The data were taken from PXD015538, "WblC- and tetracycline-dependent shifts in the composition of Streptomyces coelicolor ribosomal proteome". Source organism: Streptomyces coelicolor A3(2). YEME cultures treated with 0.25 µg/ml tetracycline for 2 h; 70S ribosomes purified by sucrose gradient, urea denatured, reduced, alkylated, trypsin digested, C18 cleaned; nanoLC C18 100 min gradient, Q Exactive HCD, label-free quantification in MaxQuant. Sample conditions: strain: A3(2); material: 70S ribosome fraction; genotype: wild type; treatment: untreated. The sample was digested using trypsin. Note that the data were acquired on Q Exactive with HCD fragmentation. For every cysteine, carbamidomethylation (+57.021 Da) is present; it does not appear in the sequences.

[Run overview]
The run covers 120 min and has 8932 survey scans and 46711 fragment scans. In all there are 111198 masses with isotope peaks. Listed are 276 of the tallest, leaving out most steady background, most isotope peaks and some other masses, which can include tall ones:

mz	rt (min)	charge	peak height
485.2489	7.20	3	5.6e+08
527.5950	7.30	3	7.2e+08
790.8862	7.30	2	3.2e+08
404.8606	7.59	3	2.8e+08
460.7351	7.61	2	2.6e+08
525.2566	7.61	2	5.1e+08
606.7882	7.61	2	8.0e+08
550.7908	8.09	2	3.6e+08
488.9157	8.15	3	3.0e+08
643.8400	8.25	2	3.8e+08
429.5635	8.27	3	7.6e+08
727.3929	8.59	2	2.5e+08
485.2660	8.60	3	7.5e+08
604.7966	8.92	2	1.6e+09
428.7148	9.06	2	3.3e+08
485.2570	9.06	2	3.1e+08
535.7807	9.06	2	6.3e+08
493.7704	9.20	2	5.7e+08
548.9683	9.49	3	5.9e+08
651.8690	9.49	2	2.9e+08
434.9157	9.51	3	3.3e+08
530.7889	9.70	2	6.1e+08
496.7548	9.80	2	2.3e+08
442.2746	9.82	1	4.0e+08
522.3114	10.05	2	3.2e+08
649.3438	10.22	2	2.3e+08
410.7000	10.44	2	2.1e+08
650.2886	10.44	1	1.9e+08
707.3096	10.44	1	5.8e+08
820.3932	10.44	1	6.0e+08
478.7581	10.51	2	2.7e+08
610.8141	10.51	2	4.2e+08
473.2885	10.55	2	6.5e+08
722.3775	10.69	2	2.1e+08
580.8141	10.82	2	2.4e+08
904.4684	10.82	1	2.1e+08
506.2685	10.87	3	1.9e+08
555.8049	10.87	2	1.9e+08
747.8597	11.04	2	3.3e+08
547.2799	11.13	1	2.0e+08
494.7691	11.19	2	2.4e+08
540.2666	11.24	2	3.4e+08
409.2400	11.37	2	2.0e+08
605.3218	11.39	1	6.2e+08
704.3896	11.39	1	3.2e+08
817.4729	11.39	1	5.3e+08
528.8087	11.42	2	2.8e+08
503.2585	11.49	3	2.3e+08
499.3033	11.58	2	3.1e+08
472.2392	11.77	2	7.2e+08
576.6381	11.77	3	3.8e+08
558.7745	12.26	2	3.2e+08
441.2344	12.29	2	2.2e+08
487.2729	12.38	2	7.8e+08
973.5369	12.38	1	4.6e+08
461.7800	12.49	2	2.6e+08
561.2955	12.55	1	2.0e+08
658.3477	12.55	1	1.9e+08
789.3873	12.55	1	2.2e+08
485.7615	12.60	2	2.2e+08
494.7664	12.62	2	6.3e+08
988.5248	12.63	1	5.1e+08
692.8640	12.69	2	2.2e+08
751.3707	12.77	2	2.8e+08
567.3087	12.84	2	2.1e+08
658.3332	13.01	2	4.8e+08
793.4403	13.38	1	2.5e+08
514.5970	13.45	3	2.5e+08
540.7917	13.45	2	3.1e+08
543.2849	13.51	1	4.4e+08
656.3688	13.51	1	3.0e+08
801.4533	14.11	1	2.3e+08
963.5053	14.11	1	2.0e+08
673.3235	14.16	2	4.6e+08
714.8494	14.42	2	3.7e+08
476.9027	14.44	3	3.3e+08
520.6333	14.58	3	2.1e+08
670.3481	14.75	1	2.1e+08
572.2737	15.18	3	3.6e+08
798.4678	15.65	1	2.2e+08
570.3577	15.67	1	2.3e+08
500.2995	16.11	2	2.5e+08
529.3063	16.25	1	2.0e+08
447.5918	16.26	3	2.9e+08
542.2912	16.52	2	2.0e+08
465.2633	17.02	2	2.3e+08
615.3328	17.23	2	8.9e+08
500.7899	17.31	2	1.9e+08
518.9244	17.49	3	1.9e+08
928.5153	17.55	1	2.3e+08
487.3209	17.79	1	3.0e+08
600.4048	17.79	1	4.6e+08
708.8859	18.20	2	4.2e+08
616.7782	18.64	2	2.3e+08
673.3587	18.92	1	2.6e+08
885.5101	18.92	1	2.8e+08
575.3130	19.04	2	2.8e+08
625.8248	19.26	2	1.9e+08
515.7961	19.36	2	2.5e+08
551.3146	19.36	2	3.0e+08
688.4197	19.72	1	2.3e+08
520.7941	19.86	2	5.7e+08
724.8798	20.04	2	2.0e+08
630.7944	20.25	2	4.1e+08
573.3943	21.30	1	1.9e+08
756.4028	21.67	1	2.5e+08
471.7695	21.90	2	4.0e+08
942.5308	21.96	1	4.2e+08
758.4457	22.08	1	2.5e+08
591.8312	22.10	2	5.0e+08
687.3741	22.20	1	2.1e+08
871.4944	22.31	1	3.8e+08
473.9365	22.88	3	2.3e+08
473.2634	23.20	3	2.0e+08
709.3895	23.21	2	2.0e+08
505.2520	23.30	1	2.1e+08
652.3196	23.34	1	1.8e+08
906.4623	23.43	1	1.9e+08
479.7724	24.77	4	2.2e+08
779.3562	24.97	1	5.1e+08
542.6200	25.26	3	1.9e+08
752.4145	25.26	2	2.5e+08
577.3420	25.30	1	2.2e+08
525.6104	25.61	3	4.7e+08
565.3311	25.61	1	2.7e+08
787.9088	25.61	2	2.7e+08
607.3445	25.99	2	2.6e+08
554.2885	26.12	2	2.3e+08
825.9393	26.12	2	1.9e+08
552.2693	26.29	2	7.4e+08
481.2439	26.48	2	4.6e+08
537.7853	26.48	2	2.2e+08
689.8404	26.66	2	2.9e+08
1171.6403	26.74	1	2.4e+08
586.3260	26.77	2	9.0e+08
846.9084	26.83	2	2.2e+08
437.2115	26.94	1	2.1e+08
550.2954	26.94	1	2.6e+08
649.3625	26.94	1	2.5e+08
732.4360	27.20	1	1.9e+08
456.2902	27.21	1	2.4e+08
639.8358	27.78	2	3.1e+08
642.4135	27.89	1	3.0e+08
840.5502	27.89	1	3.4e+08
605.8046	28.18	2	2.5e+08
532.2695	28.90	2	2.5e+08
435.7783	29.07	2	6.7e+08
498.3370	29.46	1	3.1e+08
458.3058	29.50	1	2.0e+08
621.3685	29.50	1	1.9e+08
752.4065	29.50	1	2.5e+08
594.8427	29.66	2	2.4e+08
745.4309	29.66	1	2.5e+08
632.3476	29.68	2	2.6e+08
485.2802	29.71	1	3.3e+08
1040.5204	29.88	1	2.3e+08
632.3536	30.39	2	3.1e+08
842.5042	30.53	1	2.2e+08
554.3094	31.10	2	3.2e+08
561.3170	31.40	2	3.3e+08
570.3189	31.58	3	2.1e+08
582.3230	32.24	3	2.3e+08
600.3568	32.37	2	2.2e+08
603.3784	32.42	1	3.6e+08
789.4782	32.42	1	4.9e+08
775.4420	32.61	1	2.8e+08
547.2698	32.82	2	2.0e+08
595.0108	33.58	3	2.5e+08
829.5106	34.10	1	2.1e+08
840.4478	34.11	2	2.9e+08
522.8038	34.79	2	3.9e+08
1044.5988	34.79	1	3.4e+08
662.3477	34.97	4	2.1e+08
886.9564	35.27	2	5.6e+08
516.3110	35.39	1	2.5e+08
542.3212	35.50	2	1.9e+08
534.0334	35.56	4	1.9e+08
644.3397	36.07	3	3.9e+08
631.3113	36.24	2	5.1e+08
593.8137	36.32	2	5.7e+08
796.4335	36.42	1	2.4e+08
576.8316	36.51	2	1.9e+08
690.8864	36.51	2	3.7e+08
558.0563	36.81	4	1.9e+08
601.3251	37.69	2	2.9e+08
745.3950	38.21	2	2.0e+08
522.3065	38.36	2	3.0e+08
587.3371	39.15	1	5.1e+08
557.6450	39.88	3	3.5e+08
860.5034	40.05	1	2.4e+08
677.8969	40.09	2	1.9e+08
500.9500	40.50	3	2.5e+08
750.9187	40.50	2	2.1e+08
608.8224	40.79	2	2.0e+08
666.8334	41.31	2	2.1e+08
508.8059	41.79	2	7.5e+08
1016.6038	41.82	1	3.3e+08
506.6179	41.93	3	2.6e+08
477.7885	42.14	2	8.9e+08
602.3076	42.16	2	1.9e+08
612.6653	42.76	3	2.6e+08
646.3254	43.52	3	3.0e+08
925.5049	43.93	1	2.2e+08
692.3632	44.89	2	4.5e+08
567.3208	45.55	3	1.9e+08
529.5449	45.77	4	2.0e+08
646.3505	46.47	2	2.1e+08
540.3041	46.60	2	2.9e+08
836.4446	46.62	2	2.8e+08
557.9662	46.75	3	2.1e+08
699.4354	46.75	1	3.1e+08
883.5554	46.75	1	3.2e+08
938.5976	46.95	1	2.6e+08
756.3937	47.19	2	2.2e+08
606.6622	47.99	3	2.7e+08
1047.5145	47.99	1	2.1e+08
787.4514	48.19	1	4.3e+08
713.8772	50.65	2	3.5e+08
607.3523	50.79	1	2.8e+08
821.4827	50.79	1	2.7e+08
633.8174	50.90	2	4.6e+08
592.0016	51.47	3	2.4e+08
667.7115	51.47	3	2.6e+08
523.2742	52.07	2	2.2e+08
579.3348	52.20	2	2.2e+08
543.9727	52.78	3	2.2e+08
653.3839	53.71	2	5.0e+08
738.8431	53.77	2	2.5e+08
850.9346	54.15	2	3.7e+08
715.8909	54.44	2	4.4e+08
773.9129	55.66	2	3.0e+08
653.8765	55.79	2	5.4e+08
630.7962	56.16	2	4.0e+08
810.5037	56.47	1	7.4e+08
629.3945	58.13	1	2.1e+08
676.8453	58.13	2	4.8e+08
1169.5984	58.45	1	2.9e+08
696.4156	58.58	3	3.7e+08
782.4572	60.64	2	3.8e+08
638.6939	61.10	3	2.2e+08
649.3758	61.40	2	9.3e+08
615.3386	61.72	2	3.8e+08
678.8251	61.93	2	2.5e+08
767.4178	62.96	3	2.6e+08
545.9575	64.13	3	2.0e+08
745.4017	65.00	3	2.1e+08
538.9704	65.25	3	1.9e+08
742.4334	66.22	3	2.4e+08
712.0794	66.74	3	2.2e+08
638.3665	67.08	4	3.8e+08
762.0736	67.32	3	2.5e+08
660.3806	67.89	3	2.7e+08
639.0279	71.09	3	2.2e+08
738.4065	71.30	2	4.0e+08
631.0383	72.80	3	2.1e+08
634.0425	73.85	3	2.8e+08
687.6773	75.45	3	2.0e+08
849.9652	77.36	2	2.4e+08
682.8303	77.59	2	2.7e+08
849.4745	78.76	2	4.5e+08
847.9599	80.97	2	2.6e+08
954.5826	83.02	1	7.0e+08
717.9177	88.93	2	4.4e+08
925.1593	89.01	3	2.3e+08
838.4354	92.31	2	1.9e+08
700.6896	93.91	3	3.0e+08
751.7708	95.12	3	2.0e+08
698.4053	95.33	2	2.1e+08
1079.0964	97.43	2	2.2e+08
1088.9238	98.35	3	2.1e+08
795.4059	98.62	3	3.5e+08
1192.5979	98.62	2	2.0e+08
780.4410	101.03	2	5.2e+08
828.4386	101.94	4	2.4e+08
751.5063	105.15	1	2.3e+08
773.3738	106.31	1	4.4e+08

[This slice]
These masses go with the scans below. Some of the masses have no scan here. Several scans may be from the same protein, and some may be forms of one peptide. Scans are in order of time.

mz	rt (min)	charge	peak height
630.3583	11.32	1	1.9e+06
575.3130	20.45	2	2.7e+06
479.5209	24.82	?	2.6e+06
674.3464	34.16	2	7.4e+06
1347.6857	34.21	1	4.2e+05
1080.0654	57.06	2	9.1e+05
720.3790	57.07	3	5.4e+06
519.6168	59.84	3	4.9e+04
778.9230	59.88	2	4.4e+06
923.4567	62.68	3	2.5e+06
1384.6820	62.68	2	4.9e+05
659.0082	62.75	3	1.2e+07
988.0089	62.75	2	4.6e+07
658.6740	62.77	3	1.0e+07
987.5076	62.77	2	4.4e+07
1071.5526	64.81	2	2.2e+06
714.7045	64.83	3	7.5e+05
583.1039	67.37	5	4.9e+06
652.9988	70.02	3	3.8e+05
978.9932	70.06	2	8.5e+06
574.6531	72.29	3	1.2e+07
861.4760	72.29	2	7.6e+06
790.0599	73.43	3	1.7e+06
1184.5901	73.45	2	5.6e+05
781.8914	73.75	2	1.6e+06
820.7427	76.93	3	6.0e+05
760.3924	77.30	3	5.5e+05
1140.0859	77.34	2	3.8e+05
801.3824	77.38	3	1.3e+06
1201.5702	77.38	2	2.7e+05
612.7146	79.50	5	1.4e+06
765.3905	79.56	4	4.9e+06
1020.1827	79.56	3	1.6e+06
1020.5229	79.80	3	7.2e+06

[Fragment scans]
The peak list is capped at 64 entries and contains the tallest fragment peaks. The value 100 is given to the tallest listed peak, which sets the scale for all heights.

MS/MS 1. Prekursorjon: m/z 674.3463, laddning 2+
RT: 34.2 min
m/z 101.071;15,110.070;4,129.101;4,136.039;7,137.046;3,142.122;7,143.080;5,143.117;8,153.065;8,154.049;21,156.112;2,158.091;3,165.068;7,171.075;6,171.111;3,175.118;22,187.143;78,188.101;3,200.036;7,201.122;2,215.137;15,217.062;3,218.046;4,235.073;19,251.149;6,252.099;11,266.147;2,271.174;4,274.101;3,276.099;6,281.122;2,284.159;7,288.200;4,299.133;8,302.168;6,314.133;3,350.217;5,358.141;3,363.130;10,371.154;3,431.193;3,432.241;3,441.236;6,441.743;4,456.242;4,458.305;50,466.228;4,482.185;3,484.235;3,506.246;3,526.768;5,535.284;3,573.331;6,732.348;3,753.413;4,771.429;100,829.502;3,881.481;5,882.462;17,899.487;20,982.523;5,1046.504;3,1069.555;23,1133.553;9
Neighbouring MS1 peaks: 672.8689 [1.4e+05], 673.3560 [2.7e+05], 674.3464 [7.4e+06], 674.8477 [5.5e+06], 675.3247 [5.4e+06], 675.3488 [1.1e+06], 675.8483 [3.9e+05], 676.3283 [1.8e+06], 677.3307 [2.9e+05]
Interpreted peaks:
y1 +R: 175.118
y2 +I: 288.200
y4 +GL: 458.305
y5 +D: 573.331
y7 +PT: 771.429
y8 +Q: 899.487
y10 +SM(+15.99): 1133.553
b2 +TI: 215.137
b3 +S: 302.168
y1-NH3: 158.091
y2-NH3: 271.174
y7-H2O: 753.413
y8-H2O: 881.481
y8-NH3: 882.462
y9-CH4SO: 982.523
y10-CH4SO: 1069.555
b3-H2O: 284.159
b4-H2O: 431.193
a2: 187.143
int. GL-CO: 143.117
int. GL: 171.111
int. IS: 201.122
int. SM(+15.99)-H2O: 217.062
int. SM(+15.99): 235.073
int. TDG: 274.101
int. M(+15.99)Q: 276.099
int. PTD: 314.133
int. SM(+15.99)Q: 363.130
int. PTDG: 371.154
int. PTDGL: 484.235
immonium Q: 101.071
Candidate peptides:
- TISM(+15.99)QPTDGLIR: high, 99%

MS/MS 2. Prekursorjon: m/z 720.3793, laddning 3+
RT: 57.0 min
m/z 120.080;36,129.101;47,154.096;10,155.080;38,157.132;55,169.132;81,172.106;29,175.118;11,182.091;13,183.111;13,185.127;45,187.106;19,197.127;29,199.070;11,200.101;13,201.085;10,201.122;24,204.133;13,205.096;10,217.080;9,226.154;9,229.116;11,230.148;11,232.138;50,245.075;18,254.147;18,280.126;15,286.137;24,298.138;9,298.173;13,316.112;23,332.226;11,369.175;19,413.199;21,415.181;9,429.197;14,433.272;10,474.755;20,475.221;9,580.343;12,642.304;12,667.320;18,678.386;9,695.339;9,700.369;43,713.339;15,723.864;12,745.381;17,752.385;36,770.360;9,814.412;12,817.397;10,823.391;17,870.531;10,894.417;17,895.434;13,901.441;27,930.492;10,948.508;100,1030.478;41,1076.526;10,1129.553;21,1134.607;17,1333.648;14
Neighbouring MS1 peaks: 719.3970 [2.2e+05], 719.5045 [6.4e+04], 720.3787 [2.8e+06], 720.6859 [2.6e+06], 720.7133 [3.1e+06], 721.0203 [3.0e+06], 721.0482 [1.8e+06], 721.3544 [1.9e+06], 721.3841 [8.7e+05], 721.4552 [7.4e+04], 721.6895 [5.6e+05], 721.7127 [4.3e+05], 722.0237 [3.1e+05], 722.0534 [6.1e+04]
Interpreted peaks:
y2 +GK: 204.133
y3 +K: 332.226
y4 +T: 433.272
y5 +F: 580.343
y7 +GD: 752.385
y9 +PV: 948.508
y9++: 474.755
y11 +SV: 1134.607
b2 +QA: 200.101
b7: 713.339
b8 +G: 770.360
y1-H2O: 129.101
y2-NH3: 187.106
y9-H2O: 930.492
b2-H2O: 182.091
b3-NH3: 280.126
b9-H2O: 823.391
b10-H2O: 894.417
a2: 172.106
int. PVG: 254.147
int. PVT: 298.173
int. PVGD: 369.175
int. PVTD: 413.199
immonium F: 120.080
Candidate peptides:
- QAPVTDTGAAISVPVGDFTKGK: fairly high, 90%
Likely co-fragmented peptide: LAEDVADLGFVESNPKQDGR [z=3] - y1 175.118, b2 185.127, y2 232.138, b4 429.197, y4 475.221, y6 700.369, y7 814.412, y8 901.441, y9 1030.478, y10 1129.553

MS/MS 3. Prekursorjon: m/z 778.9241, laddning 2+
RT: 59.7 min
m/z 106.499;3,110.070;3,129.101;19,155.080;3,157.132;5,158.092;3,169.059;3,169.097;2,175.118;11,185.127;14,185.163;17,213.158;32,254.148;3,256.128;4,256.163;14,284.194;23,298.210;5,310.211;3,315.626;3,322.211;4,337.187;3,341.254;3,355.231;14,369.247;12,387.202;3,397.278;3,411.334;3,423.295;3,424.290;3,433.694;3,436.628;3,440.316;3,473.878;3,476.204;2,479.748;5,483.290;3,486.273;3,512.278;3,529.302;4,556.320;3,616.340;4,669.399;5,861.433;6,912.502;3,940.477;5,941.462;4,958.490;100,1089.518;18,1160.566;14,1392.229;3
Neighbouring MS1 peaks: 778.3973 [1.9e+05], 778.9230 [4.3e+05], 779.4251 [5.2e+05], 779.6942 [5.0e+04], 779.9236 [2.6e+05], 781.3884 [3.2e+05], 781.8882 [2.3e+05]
Interpreted peaks:
y1 +R: 175.118
y5: 529.302
y6 +S: 616.340
y9 +GST: 861.433
y10 +P: 958.490
y10++: 479.748
y11 +M: 1089.518
y12 +A: 1160.566
b2 +VL: 213.158
b3 +A: 284.194
b4 +L: 397.278
y1-NH3: 158.092
y5-NH3: 512.278
y10-H2O: 940.477
y10-NH3: 941.462
a2: 185.163
int. PG: 155.080
int. LA-CO: 157.132
int. LA: 185.127
int. PSA: 256.128
int. ALA: 256.163
int. LAL: 298.210
int. LALA: 369.247
int. ALAM: 387.202
Candidate peptides:
- VLALAMPGSTSPSAVR: high, 99%

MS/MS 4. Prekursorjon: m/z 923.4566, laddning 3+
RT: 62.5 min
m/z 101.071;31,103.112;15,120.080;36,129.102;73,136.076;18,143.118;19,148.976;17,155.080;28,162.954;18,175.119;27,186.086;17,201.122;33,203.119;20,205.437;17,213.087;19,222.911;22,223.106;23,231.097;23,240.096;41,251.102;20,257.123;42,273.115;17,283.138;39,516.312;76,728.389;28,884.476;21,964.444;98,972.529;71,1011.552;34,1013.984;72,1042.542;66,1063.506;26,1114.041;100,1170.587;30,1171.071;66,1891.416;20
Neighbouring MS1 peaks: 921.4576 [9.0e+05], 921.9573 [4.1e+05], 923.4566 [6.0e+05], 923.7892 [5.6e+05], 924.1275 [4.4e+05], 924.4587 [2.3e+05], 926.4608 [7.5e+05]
Interpreted peaks:
y4: 516.312
y6 +PD: 728.389
y8 +GV: 884.476
y10 +AS: 1042.542
y18++: 964.444
y19++ +V: 1013.984
y20++ +V: 1063.506
y21++ +T: 1114.041
y22++ +L: 1170.587
y2-NH3: 273.115
b2-H2O: 155.080
b3-H2O: 283.138
int. TV: 201.122
int. PD: 213.087
int. QQ: 257.123
immonium Q: 101.071
Candidate peptides:
- ATQQLTVVSGERDEPDASGVPDLLRD: fairly high, 90%

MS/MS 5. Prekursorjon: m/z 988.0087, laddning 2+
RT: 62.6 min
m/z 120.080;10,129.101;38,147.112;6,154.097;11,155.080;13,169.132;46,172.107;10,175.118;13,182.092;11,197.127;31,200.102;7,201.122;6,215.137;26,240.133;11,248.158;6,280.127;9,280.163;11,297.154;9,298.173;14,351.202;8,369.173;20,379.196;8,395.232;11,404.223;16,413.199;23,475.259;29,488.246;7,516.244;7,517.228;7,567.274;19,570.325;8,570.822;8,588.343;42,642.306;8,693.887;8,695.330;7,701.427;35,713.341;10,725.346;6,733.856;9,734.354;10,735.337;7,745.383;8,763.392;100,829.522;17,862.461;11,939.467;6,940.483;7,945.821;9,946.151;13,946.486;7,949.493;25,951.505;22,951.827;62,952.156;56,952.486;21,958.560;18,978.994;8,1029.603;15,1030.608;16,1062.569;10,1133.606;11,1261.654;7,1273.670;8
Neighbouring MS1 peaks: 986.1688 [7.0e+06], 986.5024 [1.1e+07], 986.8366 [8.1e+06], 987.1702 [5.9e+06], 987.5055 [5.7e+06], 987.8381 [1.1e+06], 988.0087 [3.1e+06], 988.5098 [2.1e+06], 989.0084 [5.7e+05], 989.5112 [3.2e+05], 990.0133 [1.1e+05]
Interpreted peaks:
y1 +K: 147.112
y2 +T: 248.158
y5 +GDF: 567.274
y7 +PV: 763.392
y8 +V: 862.461
y9 +S: 949.493
y10 +I: 1062.569
y11 +A: 1133.606
b2 +QA: 200.102
b3 +P: 297.154
b7: 713.341
y1-H2O: 129.101
y7-H2O: 745.383
b2-H2O: 182.092
b3-NH3: 280.127
b4-NH3: 379.196
b7-H2O: 695.330
a2: 172.107
prec-NH3++: 978.994
int. PVT-H2O: 280.163
int. PVT: 298.173
int. PVGD: 369.173
int. PVTD: 413.199
int. PVGDF: 516.244
immonium F: 120.080
Candidate peptides:
- QAPVTDTGAAISVPVGDFTK at M+1: high, 99%

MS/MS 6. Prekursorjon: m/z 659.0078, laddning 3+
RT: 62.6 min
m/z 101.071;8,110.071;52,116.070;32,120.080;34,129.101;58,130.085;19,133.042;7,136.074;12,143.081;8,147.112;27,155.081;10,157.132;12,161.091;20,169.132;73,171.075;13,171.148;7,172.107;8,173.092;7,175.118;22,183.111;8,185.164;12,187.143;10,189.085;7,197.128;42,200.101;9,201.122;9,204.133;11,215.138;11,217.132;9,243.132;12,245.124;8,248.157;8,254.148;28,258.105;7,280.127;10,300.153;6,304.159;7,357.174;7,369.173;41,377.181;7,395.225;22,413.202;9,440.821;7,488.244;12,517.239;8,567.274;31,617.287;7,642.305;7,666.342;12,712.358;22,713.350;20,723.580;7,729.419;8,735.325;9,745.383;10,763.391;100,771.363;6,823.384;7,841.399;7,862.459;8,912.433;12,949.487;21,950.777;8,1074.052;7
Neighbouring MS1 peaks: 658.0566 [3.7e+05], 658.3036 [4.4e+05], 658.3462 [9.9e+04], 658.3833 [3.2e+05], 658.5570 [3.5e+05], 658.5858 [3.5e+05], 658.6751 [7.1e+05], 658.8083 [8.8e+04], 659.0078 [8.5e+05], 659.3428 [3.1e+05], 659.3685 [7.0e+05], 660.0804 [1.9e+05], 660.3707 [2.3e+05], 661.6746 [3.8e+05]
Interpreted peaks:
y1 +K: 147.112
y2 +T: 248.157
y3 +F: 395.225
y5 +GD: 567.274
y6 +V: 666.342
y7 +P: 763.391
y8 +V: 862.459
y9 +S: 949.487
b2 +QA: 200.101
b7: 713.350
b9 +GA: 841.399
b10 +A: 912.433
y1-H2O: 129.101
y1-NH3: 130.085
y2-NH3++: 116.070
y7-H2O: 745.383
b3-NH3: 280.127
b9-H2O: 823.384
a1: 101.071
a2: 172.107
int. PVG: 254.148
int. PVGD: 369.173
int. PVTD: 413.202
int. PVGDFT: 617.287
immonium F: 120.080
Candidate peptides:
- QAPVTDTGAAISVPVGDFTK at M+1: high, 99%

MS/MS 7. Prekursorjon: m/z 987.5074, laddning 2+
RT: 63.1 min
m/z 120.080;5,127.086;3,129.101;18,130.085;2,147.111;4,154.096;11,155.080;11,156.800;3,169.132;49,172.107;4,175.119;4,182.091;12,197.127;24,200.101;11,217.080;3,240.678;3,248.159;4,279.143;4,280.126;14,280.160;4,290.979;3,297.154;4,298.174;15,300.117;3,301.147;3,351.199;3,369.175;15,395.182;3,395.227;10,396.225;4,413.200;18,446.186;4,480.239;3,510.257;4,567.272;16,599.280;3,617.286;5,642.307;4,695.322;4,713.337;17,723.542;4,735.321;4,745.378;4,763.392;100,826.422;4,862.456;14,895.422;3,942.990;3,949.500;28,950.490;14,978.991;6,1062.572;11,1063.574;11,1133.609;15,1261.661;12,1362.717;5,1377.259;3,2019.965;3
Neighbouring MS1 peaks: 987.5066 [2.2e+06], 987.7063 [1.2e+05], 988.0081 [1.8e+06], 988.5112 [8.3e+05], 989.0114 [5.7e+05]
Relative to scan 2, the neutral mass is about 185.12 Da lighter. Shared peaks include that scan's b2 and b7. Moved by the same mass: scan 2's y3 to 147.111 (y1 here), y4 to 248.159 (y2 here), y5 to 395.227 (y3 here), y7 to 567.272 (y5 here), y9 to 763.392 (y7 here).
Interpreted peaks:
y1 +K: 147.111
y2 +T: 248.159
y3 +F: 395.227
y4 +D: 510.257
y5 +G: 567.272
y7 +PV: 763.392
y8 +V: 862.456
y9 +S: 949.500
y10 +I: 1062.572
y11 +A: 1133.609
y13 +GA: 1261.661
y14 +T: 1362.717
b2 +QA: 200.101
b3 +P: 297.154
b4 +V: 396.225
b7 +TDT: 713.337
y1-H2O: 129.101
y1-NH3: 130.085
y7-H2O: 745.378
b2-H2O: 182.091
b3-H2O: 279.143
b3-NH3: 280.126
b5-NH3: 480.239
b7-H2O: 695.322
b10-NH3: 895.422
a2: 172.107
prec-NH3++: 978.991
int. PV-CO: 169.132
int. PV: 197.127
int. TD: 217.080
int. PVT: 298.174
int. TGAA: 301.147
int. PVGD: 369.175
int. PVTD: 413.200
int. PVGDFT: 617.286
immonium F: 120.080
y10 iso1: 1063.574
Candidate peptides:
- QAPVTDTGAAISVPVGDFTK: high, 99%

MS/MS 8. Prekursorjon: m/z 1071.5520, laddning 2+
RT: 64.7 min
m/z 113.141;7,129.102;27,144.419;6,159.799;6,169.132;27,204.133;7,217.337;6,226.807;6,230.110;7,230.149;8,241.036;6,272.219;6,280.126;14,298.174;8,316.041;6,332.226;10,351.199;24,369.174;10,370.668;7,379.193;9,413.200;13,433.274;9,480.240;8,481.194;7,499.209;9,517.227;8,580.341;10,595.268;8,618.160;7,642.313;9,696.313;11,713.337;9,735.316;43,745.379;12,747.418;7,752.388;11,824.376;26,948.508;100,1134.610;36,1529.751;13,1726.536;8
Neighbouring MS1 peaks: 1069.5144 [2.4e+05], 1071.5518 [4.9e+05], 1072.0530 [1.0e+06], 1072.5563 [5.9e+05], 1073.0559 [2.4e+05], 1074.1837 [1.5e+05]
Relative to scan 2, this peptide measures about 17.03 Da lighter. Shared peaks include scan 2's y2, y3, y4, y5, y7, y9 and y11. Shifted by that mass: that scan's b7 to 696.313.
Interpreted peaks:
y2 +GK: 204.133
y3 +K: 332.226
y4 +T: 433.274
y5 +F: 580.341
y7 +GD: 752.388
y9 +PV: 948.508
y11 +SV: 1134.610
b3 +(-17.03)-QAP: 280.126
b4 +V: 379.193
b5 +T: 480.240
b6 +D: 595.268
b7 +T: 696.313
b9 +GA: 824.376
y1-H2O: 129.102
b8-H2O: 735.316
a4: 351.199
int. TGA: 230.110
int. TK: 230.149
int. PVT: 298.174
int. PVGD: 369.174
int. PVTD: 413.200
Candidate peptides:
- (-17.03)-QAPVTDTGAAISVPVGDFTKGK: high, 99%

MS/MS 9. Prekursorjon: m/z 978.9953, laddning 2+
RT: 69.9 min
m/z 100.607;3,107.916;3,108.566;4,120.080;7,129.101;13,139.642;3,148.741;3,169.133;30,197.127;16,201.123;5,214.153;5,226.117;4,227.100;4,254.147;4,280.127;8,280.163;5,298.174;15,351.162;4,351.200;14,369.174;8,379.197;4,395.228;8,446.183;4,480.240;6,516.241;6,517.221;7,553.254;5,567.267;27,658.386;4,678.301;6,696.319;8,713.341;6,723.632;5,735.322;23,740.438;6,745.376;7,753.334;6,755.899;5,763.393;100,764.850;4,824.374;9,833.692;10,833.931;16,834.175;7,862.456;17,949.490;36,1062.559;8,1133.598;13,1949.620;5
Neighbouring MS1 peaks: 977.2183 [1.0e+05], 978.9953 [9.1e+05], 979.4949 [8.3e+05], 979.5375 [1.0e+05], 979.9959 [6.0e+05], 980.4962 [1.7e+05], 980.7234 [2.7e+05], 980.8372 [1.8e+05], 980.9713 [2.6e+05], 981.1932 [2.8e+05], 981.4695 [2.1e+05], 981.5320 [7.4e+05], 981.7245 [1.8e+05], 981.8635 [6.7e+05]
Against scan 7, the neutral mass is about 17.02 Da lighter. Recurring here: that scan's y3, y5, y7, y8, y9, y10 and y11. Moved by the same mass: that scan's b3 to 280.127, b4 to 379.197, b7 to 696.319.
Interpreted peaks:
y3 +FTK: 395.228
y5 +GD: 567.267
y7 +PV: 763.393
y8 +V: 862.456
y9 +S: 949.490
y10 +I: 1062.559
y11 +A: 1133.598
b3 +(-17.03)-QAP: 280.127
b4 +V: 379.197
b5 +T: 480.240
b7 +DT: 696.319
b8 +G: 753.334
b9 +A: 824.374
y1-H2O: 129.101
y7-H2O: 745.376
b7-H2O: 678.301
b8-H2O: 735.322
a4: 351.200
int. PV-CO: 169.133
int. PV: 197.127
int. VT: 201.123
int. PVG: 254.147
int. PVT-H2O: 280.163
int. PVT: 298.174
int. PVGD: 369.174
int. PVGDF: 516.241
immonium F: 120.080
Candidate peptides:
- (-17.03)-QAPVTDTGAAISVPVGDFTK: high, 99%

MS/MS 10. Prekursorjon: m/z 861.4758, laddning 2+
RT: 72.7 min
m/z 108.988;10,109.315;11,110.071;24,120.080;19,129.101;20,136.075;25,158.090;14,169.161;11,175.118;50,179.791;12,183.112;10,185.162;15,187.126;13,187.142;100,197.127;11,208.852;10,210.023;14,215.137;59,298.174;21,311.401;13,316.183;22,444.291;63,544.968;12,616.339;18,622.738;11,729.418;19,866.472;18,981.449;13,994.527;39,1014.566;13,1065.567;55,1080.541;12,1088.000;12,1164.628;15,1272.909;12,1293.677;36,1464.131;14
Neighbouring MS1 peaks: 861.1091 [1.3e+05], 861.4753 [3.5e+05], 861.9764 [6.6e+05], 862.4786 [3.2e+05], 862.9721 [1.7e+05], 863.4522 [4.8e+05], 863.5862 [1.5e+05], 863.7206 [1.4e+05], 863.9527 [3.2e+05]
Interpreted peaks:
y1 +R: 175.118
y4 +GLV: 444.291
y6 +GD: 616.339
y7 +L: 729.418
y8 +H: 866.472
y9 +Q: 994.527
y10 +A: 1065.567
y11 +V: 1164.628
y12 +E: 1293.677
b2 +TL: 215.137
b3 +T: 316.183
y1-NH3: 158.090
b2-H2O: 197.127
b3-H2O: 298.174
a2: 187.142
immonium H: 110.071
Candidate peptides:
- TLTLEVAQHLGDGLVR: high, 99%

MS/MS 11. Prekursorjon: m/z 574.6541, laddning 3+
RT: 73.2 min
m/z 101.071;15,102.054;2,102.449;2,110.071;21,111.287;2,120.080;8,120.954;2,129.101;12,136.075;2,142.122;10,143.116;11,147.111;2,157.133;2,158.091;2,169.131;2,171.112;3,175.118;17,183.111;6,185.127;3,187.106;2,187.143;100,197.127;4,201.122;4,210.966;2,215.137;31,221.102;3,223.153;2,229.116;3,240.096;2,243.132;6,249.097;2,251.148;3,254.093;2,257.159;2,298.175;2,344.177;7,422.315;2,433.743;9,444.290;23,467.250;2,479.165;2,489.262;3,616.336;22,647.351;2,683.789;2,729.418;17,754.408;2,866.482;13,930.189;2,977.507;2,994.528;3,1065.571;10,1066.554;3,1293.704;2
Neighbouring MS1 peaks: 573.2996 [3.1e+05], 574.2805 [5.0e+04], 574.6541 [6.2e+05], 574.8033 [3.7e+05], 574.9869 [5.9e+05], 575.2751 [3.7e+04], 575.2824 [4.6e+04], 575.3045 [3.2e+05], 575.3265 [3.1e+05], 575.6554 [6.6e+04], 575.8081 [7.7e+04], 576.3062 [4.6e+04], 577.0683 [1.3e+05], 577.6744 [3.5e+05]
Same neutral mass as scan 10, in a different charge state and at about the same time. Recurring here: that scan's b2, y1, y4, y6, y7, y8, y9 and y10.
Interpreted peaks:
y1 +R: 175.118
y4 +GLV: 444.290
y6 +GD: 616.336
y7 +L: 729.418
y8 +H: 866.482
y8++: 433.743
y9 +Q: 994.528
y10 +A: 1065.571
y14++: 754.408
b2 +TL: 215.137
y1-NH3: 158.091
y2-NH3: 257.159
y9-NH3: 977.507
y9-NH3++: 489.262
b2-H2O: 197.127
b3-H2O: 298.175
a2: 187.143
int. VA-CO: 143.116
int. VA: 171.112
int. EV-CO: 201.122
int. HL-CO: 223.153
int. EV: 229.116
int. LE: 243.132
int. HL: 251.148
int. TLE: 344.177
immonium Q: 101.071
immonium E: 102.054
immonium H: 110.071
Candidate peptides:
- TLTLEVAQHLGDGLVR: high, 99%

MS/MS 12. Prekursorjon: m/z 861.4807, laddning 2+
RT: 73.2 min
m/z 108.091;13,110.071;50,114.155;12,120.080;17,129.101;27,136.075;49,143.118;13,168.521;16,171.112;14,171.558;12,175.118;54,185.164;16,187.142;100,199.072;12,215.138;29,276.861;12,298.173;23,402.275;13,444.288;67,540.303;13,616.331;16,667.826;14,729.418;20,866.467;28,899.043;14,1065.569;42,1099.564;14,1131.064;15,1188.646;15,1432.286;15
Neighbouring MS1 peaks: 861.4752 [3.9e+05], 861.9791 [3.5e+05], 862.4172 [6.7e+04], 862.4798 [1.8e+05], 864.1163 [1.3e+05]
The same neutral mass as scan 11, in a different charge state and at about the same time. Recurring here: that scan's b2, y1, y4, y6, y7, y8 and y10.
Interpreted peaks:
y1 +R: 175.118
y4 +GLV: 444.288
y6 +GD: 616.331
y7 +L: 729.418
y8 +H: 866.467
y10 +AQ: 1065.569
b2 +TL: 215.138
b3-H2O: 298.173
b5-H2O: 540.303
a2: 187.142
int. VA: 171.112
immonium H: 110.071
Candidate peptides:
- TLTLEVAQHLGDGLVR: fairly high, 90%

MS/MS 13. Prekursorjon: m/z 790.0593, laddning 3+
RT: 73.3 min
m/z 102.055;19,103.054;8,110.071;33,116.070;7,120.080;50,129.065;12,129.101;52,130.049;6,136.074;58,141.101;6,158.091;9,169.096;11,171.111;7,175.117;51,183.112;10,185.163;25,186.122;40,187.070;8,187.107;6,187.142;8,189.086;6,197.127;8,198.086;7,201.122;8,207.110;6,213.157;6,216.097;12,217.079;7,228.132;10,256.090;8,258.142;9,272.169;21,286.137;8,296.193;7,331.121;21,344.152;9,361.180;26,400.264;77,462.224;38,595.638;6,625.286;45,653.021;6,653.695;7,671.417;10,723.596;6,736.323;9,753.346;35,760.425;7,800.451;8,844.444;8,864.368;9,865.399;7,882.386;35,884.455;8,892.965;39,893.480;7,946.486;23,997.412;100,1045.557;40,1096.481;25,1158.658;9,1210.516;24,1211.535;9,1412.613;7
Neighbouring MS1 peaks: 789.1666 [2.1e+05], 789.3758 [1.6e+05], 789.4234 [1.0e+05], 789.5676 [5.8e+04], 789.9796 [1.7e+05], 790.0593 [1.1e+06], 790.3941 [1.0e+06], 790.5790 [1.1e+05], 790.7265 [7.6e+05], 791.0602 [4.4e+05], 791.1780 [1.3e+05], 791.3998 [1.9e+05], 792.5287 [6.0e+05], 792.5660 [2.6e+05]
Interpreted peaks:
y1 +R: 175.117
y3 +GE: 361.180
y4 +T: 462.224
y5 +Y: 625.286
y6 +Q: 753.346
y7 +E: 882.386
y8 +D: 997.412
y9 +V: 1096.481
y10 +N: 1210.516
b2 +GK: 186.122
b7: 760.425
b9 +GE: 946.486
b10 +V: 1045.557
y1-NH3: 158.091
y3-NH3: 344.152
y6-NH3: 736.323
y7-H2O: 864.368
b2-NH3: 169.096
int. LG: 171.111
int. VL-CO: 185.163
int. GE: 187.070
int. NT-H2O: 198.086
int. VL: 213.157
int. NT: 216.097
int. LN: 228.132
int. GEV: 286.137
immonium E: 102.055
immonium F: 120.080
immonium Y: 136.074
Candidate peptides:
- GKVFNTLGEVLNVDEQYTGER: high, 99%

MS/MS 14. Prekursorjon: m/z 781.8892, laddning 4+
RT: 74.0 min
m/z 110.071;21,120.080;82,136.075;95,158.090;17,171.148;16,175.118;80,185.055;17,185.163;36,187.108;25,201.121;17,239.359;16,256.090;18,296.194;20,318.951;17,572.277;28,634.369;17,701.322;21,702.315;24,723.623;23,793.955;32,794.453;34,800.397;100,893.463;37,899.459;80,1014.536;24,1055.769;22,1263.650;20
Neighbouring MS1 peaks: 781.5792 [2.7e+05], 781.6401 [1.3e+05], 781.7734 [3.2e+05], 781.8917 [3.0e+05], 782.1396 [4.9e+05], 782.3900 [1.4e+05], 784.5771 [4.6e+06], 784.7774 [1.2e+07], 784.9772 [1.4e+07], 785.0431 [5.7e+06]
Interpreted peaks: none
Candidate peptides: no peptide assigned

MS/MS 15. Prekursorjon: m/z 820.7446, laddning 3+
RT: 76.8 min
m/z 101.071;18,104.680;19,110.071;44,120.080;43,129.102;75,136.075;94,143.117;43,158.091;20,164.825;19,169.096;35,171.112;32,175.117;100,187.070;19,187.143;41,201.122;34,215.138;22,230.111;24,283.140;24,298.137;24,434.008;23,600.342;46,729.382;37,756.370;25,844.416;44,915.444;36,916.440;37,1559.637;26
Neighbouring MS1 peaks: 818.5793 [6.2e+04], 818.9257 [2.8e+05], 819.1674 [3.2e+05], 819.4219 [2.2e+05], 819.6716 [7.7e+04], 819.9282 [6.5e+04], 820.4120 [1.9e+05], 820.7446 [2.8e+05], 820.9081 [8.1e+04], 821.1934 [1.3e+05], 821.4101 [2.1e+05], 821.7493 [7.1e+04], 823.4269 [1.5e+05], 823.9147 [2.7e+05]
Interpreted peaks:
y1 +R: 175.117
y6: 600.342
y7 +E: 729.382
y8 +D: 844.416
y9 +A: 915.444
b2 +GL: 171.112
y1-NH3: 158.091
a2: 143.117
int. PA: 169.096
int. DA: 187.070
int. TV: 201.122
int. PAE: 298.137
immonium Y: 136.075
y9 iso1: 916.440
Candidate peptides:
- GLEYDATVVVSPAEIADESPAGLR at M+1: fairly high, 90%

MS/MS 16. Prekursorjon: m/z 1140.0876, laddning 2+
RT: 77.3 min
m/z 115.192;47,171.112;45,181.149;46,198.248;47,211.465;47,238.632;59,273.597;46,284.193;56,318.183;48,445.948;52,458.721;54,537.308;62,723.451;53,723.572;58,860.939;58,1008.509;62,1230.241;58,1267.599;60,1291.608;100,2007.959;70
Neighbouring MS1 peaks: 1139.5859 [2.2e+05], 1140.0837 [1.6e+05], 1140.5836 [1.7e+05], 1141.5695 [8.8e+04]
Interpreted peaks:
y5: 537.308
y10: 1008.509
y13 +PDA: 1291.608
b2 +VA: 171.112
b3 +L: 284.193
Candidate peptides:
- VALVLDFGTAPDAPSGETPPAPR at M+1: low, 60%

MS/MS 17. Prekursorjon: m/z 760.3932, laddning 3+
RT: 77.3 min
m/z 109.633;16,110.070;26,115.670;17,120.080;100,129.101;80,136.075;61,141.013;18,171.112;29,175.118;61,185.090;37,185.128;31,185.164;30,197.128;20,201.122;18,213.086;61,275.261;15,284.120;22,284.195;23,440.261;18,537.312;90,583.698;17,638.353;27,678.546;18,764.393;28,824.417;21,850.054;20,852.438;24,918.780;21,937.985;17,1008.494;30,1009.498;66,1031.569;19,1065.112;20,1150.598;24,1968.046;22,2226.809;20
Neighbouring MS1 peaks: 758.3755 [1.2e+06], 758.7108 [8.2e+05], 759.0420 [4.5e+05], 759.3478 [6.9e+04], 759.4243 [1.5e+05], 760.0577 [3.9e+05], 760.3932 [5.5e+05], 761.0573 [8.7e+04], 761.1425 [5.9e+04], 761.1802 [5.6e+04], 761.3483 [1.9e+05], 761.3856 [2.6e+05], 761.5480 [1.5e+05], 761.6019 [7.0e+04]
Interpreted peaks:
y1 +R: 175.118
y4 +PAP: 440.261
y5 +P: 537.312
y6 +T: 638.353
y8 +GE: 824.417
y10 +PS: 1008.494
b2 +VA: 171.112
b3 +L: 284.195
int. APD: 284.120
immonium F: 120.080
y10 iso1: 1009.498
Candidate peptides:
- VALVLDFGTAPDAPSGETPPAPR at M+1: fairly high, 90%

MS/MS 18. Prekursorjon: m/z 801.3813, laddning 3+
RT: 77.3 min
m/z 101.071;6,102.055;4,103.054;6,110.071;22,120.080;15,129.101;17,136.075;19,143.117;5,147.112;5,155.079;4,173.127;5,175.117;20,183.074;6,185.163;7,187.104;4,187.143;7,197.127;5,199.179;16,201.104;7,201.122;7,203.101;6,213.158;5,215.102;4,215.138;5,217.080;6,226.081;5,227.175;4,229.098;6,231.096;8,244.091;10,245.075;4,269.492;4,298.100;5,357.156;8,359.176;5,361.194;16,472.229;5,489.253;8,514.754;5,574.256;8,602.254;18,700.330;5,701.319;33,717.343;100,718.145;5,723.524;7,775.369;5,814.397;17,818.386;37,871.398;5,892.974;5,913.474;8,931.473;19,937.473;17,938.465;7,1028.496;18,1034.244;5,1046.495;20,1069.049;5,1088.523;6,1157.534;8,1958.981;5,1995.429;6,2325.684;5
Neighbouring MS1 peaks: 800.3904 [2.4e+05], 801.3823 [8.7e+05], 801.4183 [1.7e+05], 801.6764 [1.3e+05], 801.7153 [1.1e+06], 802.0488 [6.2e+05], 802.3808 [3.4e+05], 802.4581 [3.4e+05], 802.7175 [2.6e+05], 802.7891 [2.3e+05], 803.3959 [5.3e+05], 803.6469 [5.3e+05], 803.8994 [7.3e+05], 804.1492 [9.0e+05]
Interpreted peaks:
y1 +R: 175.117
y2 +W: 361.194
y3 +Q: 489.253
y5 +PM: 717.343
y5++: 359.176
y6 +T: 818.386
y7 +L: 931.473
y8 +D: 1046.495
b2 +TE: 231.096
b5 +YAH: 602.254
b6 +V: 701.319
b7 +I: 814.397
b8 +V: 913.474
b9 +D: 1028.496
b9++: 514.754
b10 +E: 1157.534
y3-NH3: 472.229
y5-NH3: 700.330
a2: 203.101
a5: 574.256
int. VI-CO: 185.163
int. VD-CO: 187.104
int. LT-CO: 187.143
int. LT-H2O: 197.127
int. PM-CO: 201.104
int. VI: 213.158
int. VD: 215.102
int. LT: 215.138
int. DE-CO: 217.080
int. PM: 229.098
int. QD: 244.091
int. DE: 245.075
int. PMQ: 357.156
immonium Q: 101.071
immonium E: 102.055
immonium H: 110.071
immonium Y: 136.075
Candidate peptides:
- TEYAHVIVDEAQDLTPMQWR: high, 99%

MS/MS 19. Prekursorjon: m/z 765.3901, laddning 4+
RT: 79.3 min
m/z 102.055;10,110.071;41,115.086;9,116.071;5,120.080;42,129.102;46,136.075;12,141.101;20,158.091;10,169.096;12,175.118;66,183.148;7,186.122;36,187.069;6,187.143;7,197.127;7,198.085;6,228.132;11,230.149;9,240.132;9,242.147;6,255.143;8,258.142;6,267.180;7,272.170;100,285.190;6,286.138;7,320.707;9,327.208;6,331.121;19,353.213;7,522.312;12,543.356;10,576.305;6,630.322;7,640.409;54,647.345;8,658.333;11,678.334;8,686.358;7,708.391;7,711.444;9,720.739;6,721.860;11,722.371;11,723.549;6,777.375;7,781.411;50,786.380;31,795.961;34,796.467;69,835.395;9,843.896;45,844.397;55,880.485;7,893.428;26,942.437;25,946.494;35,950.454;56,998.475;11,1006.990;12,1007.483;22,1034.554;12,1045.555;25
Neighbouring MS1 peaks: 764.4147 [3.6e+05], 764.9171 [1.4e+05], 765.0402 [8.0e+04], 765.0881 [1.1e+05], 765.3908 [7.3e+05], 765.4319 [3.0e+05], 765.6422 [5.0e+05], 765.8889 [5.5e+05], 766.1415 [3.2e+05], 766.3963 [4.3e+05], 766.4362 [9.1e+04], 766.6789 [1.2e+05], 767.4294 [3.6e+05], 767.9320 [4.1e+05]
Interpreted peaks:
y1 +R: 175.118
y4 +PIH: 522.312
y5 +W: 708.391
y9++: 576.305
y11++ +QY: 721.860
y12++ +E: 786.380
y13++ +D: 843.896
y14++ +V: 893.428
y15++ +N: 950.454
y16++ +L: 1006.990
b2 +GK: 186.122
b3 +V: 285.190
b6 +FNT: 647.345
b9 +LGE: 946.494
b10 +V: 1045.555
y1-NH3: 158.091
y12-H2O++: 777.375
y13-NH3++: 835.395
y16-NH3++: 998.475
b2-NH3: 169.096
b3-H2O: 267.180
b6-NH3: 630.322
int. GE: 187.069
int. LN: 228.132
int. GEV: 286.138
immonium E: 102.055
immonium H: 110.071
immonium F: 120.080
immonium Y: 136.075
y13++ iso1: 844.397
y16++ iso1: 1007.483
Candidate peptides:
- GKVFNTLGEVLNVDEQYTGERWPIHR at M+1: high, 98%

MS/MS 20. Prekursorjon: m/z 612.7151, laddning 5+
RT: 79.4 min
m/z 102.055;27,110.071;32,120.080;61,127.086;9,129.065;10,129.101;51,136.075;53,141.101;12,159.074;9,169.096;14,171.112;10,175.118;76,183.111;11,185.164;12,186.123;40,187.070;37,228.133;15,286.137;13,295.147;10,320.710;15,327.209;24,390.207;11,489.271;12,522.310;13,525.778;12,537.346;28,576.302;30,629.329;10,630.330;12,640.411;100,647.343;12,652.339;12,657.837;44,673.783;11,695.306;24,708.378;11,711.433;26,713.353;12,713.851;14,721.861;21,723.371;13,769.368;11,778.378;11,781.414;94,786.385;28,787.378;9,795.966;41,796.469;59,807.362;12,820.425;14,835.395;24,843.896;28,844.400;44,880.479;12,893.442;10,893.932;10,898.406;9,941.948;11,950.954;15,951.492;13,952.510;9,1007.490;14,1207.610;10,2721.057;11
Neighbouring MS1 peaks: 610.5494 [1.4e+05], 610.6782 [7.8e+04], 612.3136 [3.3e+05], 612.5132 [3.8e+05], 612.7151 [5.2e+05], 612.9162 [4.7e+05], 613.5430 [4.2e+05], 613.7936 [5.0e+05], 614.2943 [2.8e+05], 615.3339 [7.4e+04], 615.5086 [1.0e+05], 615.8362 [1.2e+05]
Interpreted peaks:
y1 +R: 175.118
y4 +PIH: 522.310
y8++: 525.778
y9++ +T: 576.302
y10++ +Y: 657.837
y11++ +Q: 721.861
y12++ +E: 786.385
y13++ +D: 843.896
y14++ +V: 893.442
y15++ +N(+0.98): 950.954
y16++ +L: 1007.490
b2 +GK: 186.123
b6: 647.343
y2-NH3: 295.147
y11-NH3++: 713.353
y15-H2O++: 941.948
b2-NH3: 169.096
b6-H2O: 629.329
int. GEV: 286.137
immonium E: 102.055
immonium H: 110.071
immonium F: 120.080
immonium Y: 136.075
b6-H2O iso1: 630.330
y11-NH3++ iso1: 713.851
y13++ iso1: 844.400
Candidate peptides:
- GKVFNTLGEVLN(+0.98)VDEQYTGERWPIHR at M+1: low, 55%
- GKVFNTLGEVLNVDEQYTGERWPIHR at M+2: very low, 30%
The 1 Da shift has two readings: isotope or deamidation.

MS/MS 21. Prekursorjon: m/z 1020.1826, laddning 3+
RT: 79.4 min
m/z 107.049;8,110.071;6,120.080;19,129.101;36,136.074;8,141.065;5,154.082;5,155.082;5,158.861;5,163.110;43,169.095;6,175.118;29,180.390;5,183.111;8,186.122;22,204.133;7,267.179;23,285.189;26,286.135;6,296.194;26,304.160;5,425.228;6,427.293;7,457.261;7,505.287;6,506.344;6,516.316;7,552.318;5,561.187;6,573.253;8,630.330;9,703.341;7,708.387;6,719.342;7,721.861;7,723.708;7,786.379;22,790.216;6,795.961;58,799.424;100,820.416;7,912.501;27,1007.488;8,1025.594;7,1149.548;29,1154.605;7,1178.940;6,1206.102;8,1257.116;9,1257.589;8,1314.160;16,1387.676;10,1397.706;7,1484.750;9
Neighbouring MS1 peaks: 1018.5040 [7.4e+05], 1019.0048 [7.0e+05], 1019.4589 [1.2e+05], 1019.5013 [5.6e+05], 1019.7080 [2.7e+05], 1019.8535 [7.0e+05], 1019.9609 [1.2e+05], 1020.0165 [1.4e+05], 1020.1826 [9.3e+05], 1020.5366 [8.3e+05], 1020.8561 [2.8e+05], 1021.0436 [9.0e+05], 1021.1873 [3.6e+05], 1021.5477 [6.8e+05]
Interpreted peaks:
y1 +R: 175.118
y5: 708.387
y11++: 721.861
y12++ +E: 786.379
y19++: 1149.548
y20++ +L: 1206.102
b2 +GK: 186.122
b3 +V: 285.189
y4-NH3: 505.287
b2-NH3: 169.095
b3-H2O: 267.179
b8-H2O: 799.424
int. GEV: 286.135
immonium H: 110.071
immonium F: 120.080
immonium Y: 136.074
Candidate peptides:
- GKVFNTLGEVLNVDEQYTGERWPIHR at M+1: low, 50%
- GKVFN(+0.98)TLGEVLNVDEQYTGERWPIHR: very low, 35%
- GKVFNTLGEVLN(+0.98)VDEQYTGERWPIHR: very low, 5%
The 1 Da shift has two readings: isotope or deamidation.

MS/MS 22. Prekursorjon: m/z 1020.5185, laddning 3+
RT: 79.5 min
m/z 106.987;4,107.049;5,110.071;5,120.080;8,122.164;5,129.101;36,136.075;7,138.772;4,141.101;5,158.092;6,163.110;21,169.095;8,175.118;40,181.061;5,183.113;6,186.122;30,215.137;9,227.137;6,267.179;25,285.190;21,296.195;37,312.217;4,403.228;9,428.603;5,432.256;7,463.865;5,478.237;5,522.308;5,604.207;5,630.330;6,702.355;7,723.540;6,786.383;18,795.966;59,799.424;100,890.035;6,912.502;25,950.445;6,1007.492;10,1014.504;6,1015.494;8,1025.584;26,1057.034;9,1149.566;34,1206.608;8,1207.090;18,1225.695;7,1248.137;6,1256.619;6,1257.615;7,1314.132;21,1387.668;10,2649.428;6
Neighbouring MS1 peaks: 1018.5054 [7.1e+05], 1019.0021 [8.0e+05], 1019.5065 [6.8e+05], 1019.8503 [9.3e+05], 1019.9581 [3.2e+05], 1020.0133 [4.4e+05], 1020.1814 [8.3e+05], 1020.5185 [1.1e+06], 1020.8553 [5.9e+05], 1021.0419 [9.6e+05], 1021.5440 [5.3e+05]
Interpreted peaks:
y1 +R: 175.118
y4 +PIH: 522.308
y12++: 786.383
y15++ +NVD: 950.445
y19++: 1149.566
y21++ +TL: 1256.619
y22++ +N(+0.98): 1314.132
y23++ +F: 1387.668
b2 +GK: 186.122
b3 +V: 285.190
b4 +F: 432.256
y1-NH3: 158.092
b2-NH3: 169.095
b3-H2O: 267.179
prec-NH3+++: 1014.504
immonium H: 110.071
immonium F: 120.080
immonium Y: 136.075
Candidate peptides:
- GKVFN(+0.98)TLGEVLNVDEQYTGERWPIHR at M+1: medium, 80%
- GKVFNTLGEVLNVDEQYTGERWPIHR at M+2: very low, 5%
The 1 Da shift has two readings: isotope or deamidation.

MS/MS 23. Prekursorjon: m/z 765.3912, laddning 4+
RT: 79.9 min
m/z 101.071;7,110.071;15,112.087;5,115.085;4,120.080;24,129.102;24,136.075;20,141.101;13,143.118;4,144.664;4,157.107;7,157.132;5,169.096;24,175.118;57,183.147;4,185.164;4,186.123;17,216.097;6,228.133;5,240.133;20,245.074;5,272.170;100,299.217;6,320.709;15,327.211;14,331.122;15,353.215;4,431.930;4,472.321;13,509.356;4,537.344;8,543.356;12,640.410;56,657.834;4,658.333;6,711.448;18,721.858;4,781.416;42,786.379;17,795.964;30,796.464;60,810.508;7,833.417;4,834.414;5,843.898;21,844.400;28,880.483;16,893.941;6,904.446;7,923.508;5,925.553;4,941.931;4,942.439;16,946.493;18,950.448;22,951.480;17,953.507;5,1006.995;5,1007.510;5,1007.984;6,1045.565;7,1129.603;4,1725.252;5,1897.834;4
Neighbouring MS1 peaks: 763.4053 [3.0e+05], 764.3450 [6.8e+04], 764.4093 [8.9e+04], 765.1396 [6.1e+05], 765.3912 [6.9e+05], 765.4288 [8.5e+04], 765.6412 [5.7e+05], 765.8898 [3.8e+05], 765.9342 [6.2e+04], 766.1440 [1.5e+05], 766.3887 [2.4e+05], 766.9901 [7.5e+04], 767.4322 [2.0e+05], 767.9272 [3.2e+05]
Interpreted peaks:
y1 +R: 175.118
y10++: 657.834
y11++ +Q: 721.858
y12++ +E: 786.379
y13++ +D: 843.898
y15++ +NV: 950.448
y16++ +L: 1006.995
b2 +GK: 186.123
b9: 946.493
b10 +V: 1045.565
y1-H2O: 157.107
y15-NH3++: 941.931
b2-NH3: 169.096
immonium Q: 101.071
immonium H: 110.071
immonium R-NH3: 112.087
immonium F: 120.080
immonium Y: 136.075
y10++ iso1: 658.333
y13++ iso1: 844.400
y15-NH3++ iso1: 942.439
Candidate peptides:
- GKVFNTLGEVLNVDEQYTGERWPIHR at M+1: fairly high, 90%

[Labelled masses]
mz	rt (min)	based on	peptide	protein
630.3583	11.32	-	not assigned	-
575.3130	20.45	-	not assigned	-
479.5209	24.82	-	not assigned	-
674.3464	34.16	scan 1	TISM(+15.99)QPTDGLIR	atpD
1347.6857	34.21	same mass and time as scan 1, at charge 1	TISM(+15.99)QPTDGLIR	atpD
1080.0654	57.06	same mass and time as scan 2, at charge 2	QAPVTDTGAAISVPVGDFTKGK	atpD
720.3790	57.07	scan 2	QAPVTDTGAAISVPVGDFTKGK	atpD
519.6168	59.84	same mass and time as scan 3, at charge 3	VLALAMPGSTSPSAVR	Helicase protein (Q9L1U3)
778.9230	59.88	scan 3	VLALAMPGSTSPSAVR	Helicase protein (Q9L1U3)
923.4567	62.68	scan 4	ATQQLTVVSGERDEPDASGVPDLLRD	Helicase protein (Q9L1U3)
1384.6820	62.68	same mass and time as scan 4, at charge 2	ATQQLTVVSGERDEPDASGVPDLLRD	Helicase protein (Q9L1U3)
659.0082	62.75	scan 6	QAPVTDTGAAISVPVGDFTK at M+1	atpD
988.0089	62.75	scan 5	QAPVTDTGAAISVPVGDFTK at M+1	atpD
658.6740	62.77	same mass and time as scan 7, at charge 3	QAPVTDTGAAISVPVGDFTK	atpD
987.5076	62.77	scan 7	QAPVTDTGAAISVPVGDFTK	atpD
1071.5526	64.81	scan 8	(-17.03)-QAPVTDTGAAISVPVGDFTKGK	atpD
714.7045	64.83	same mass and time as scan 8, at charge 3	(-17.03)-QAPVTDTGAAISVPVGDFTKGK	atpD
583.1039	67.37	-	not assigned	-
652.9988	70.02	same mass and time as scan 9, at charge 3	(-17.03)-QAPVTDTGAAISVPVGDFTK	atpD
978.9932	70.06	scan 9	(-17.03)-QAPVTDTGAAISVPVGDFTK	atpD
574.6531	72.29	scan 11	TLTLEVAQHLGDGLVR	atpD
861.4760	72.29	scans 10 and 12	TLTLEVAQHLGDGLVR	atpD
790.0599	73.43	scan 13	GKVFNTLGEVLNVDEQYTGER	atpD
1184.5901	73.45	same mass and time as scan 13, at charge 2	GKVFNTLGEVLNVDEQYTGER	atpD
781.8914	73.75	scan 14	not assigned	-
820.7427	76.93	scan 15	GLEYDATVVVSPAEIADESPAGLR at M+1	Helicase protein (Q9L1U3)
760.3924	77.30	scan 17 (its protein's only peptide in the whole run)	VALVLDFGTAPDAPSGETPPAPR at M+1	Secreted protein (Q9KXJ8) (rests on one peptide)
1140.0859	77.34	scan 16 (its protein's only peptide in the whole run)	VALVLDFGTAPDAPSGETPPAPR at M+1 (uncertain)	Secreted protein (Q9KXJ8), if the peptide is right (rests on one peptide)
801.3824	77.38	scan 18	TEYAHVIVDEAQDLTPMQWR	Helicase protein (Q9L1U3)
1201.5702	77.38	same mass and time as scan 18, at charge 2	TEYAHVIVDEAQDLTPMQWR	Helicase protein (Q9L1U3)
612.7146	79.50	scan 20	GKVFNTLGEVLN(+0.98)VDEQYTGERWPIHR at M+1 (uncertain)	atpD
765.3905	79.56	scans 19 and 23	GKVFNTLGEVLNVDEQYTGERWPIHR at M+1	atpD
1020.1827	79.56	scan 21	GKVFNTLGEVLNVDEQYTGERWPIHR at M+1 (uncertain)	atpD
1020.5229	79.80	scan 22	GKVFN(+0.98)TLGEVLNVDEQYTGERWPIHR at M+1 (uncertain)	atpD

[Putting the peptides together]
- Scans 1, 2, 5, 6, 7, 8, 9, 10, 11, 12, 13, 19, 20, 21, 22 and 23: 6 peptides of ATP synthase subunit beta (atpD, P0A300). These scans cover residues 53-126 of its 478 residues.
- Scans 3, 4, 15 and 18: 4 peptides of Helicase protein (SCO2952, Q9L1U3). These scans cover residues 523-542, 605-620, 687-710 and 719-744 of its 744 residues.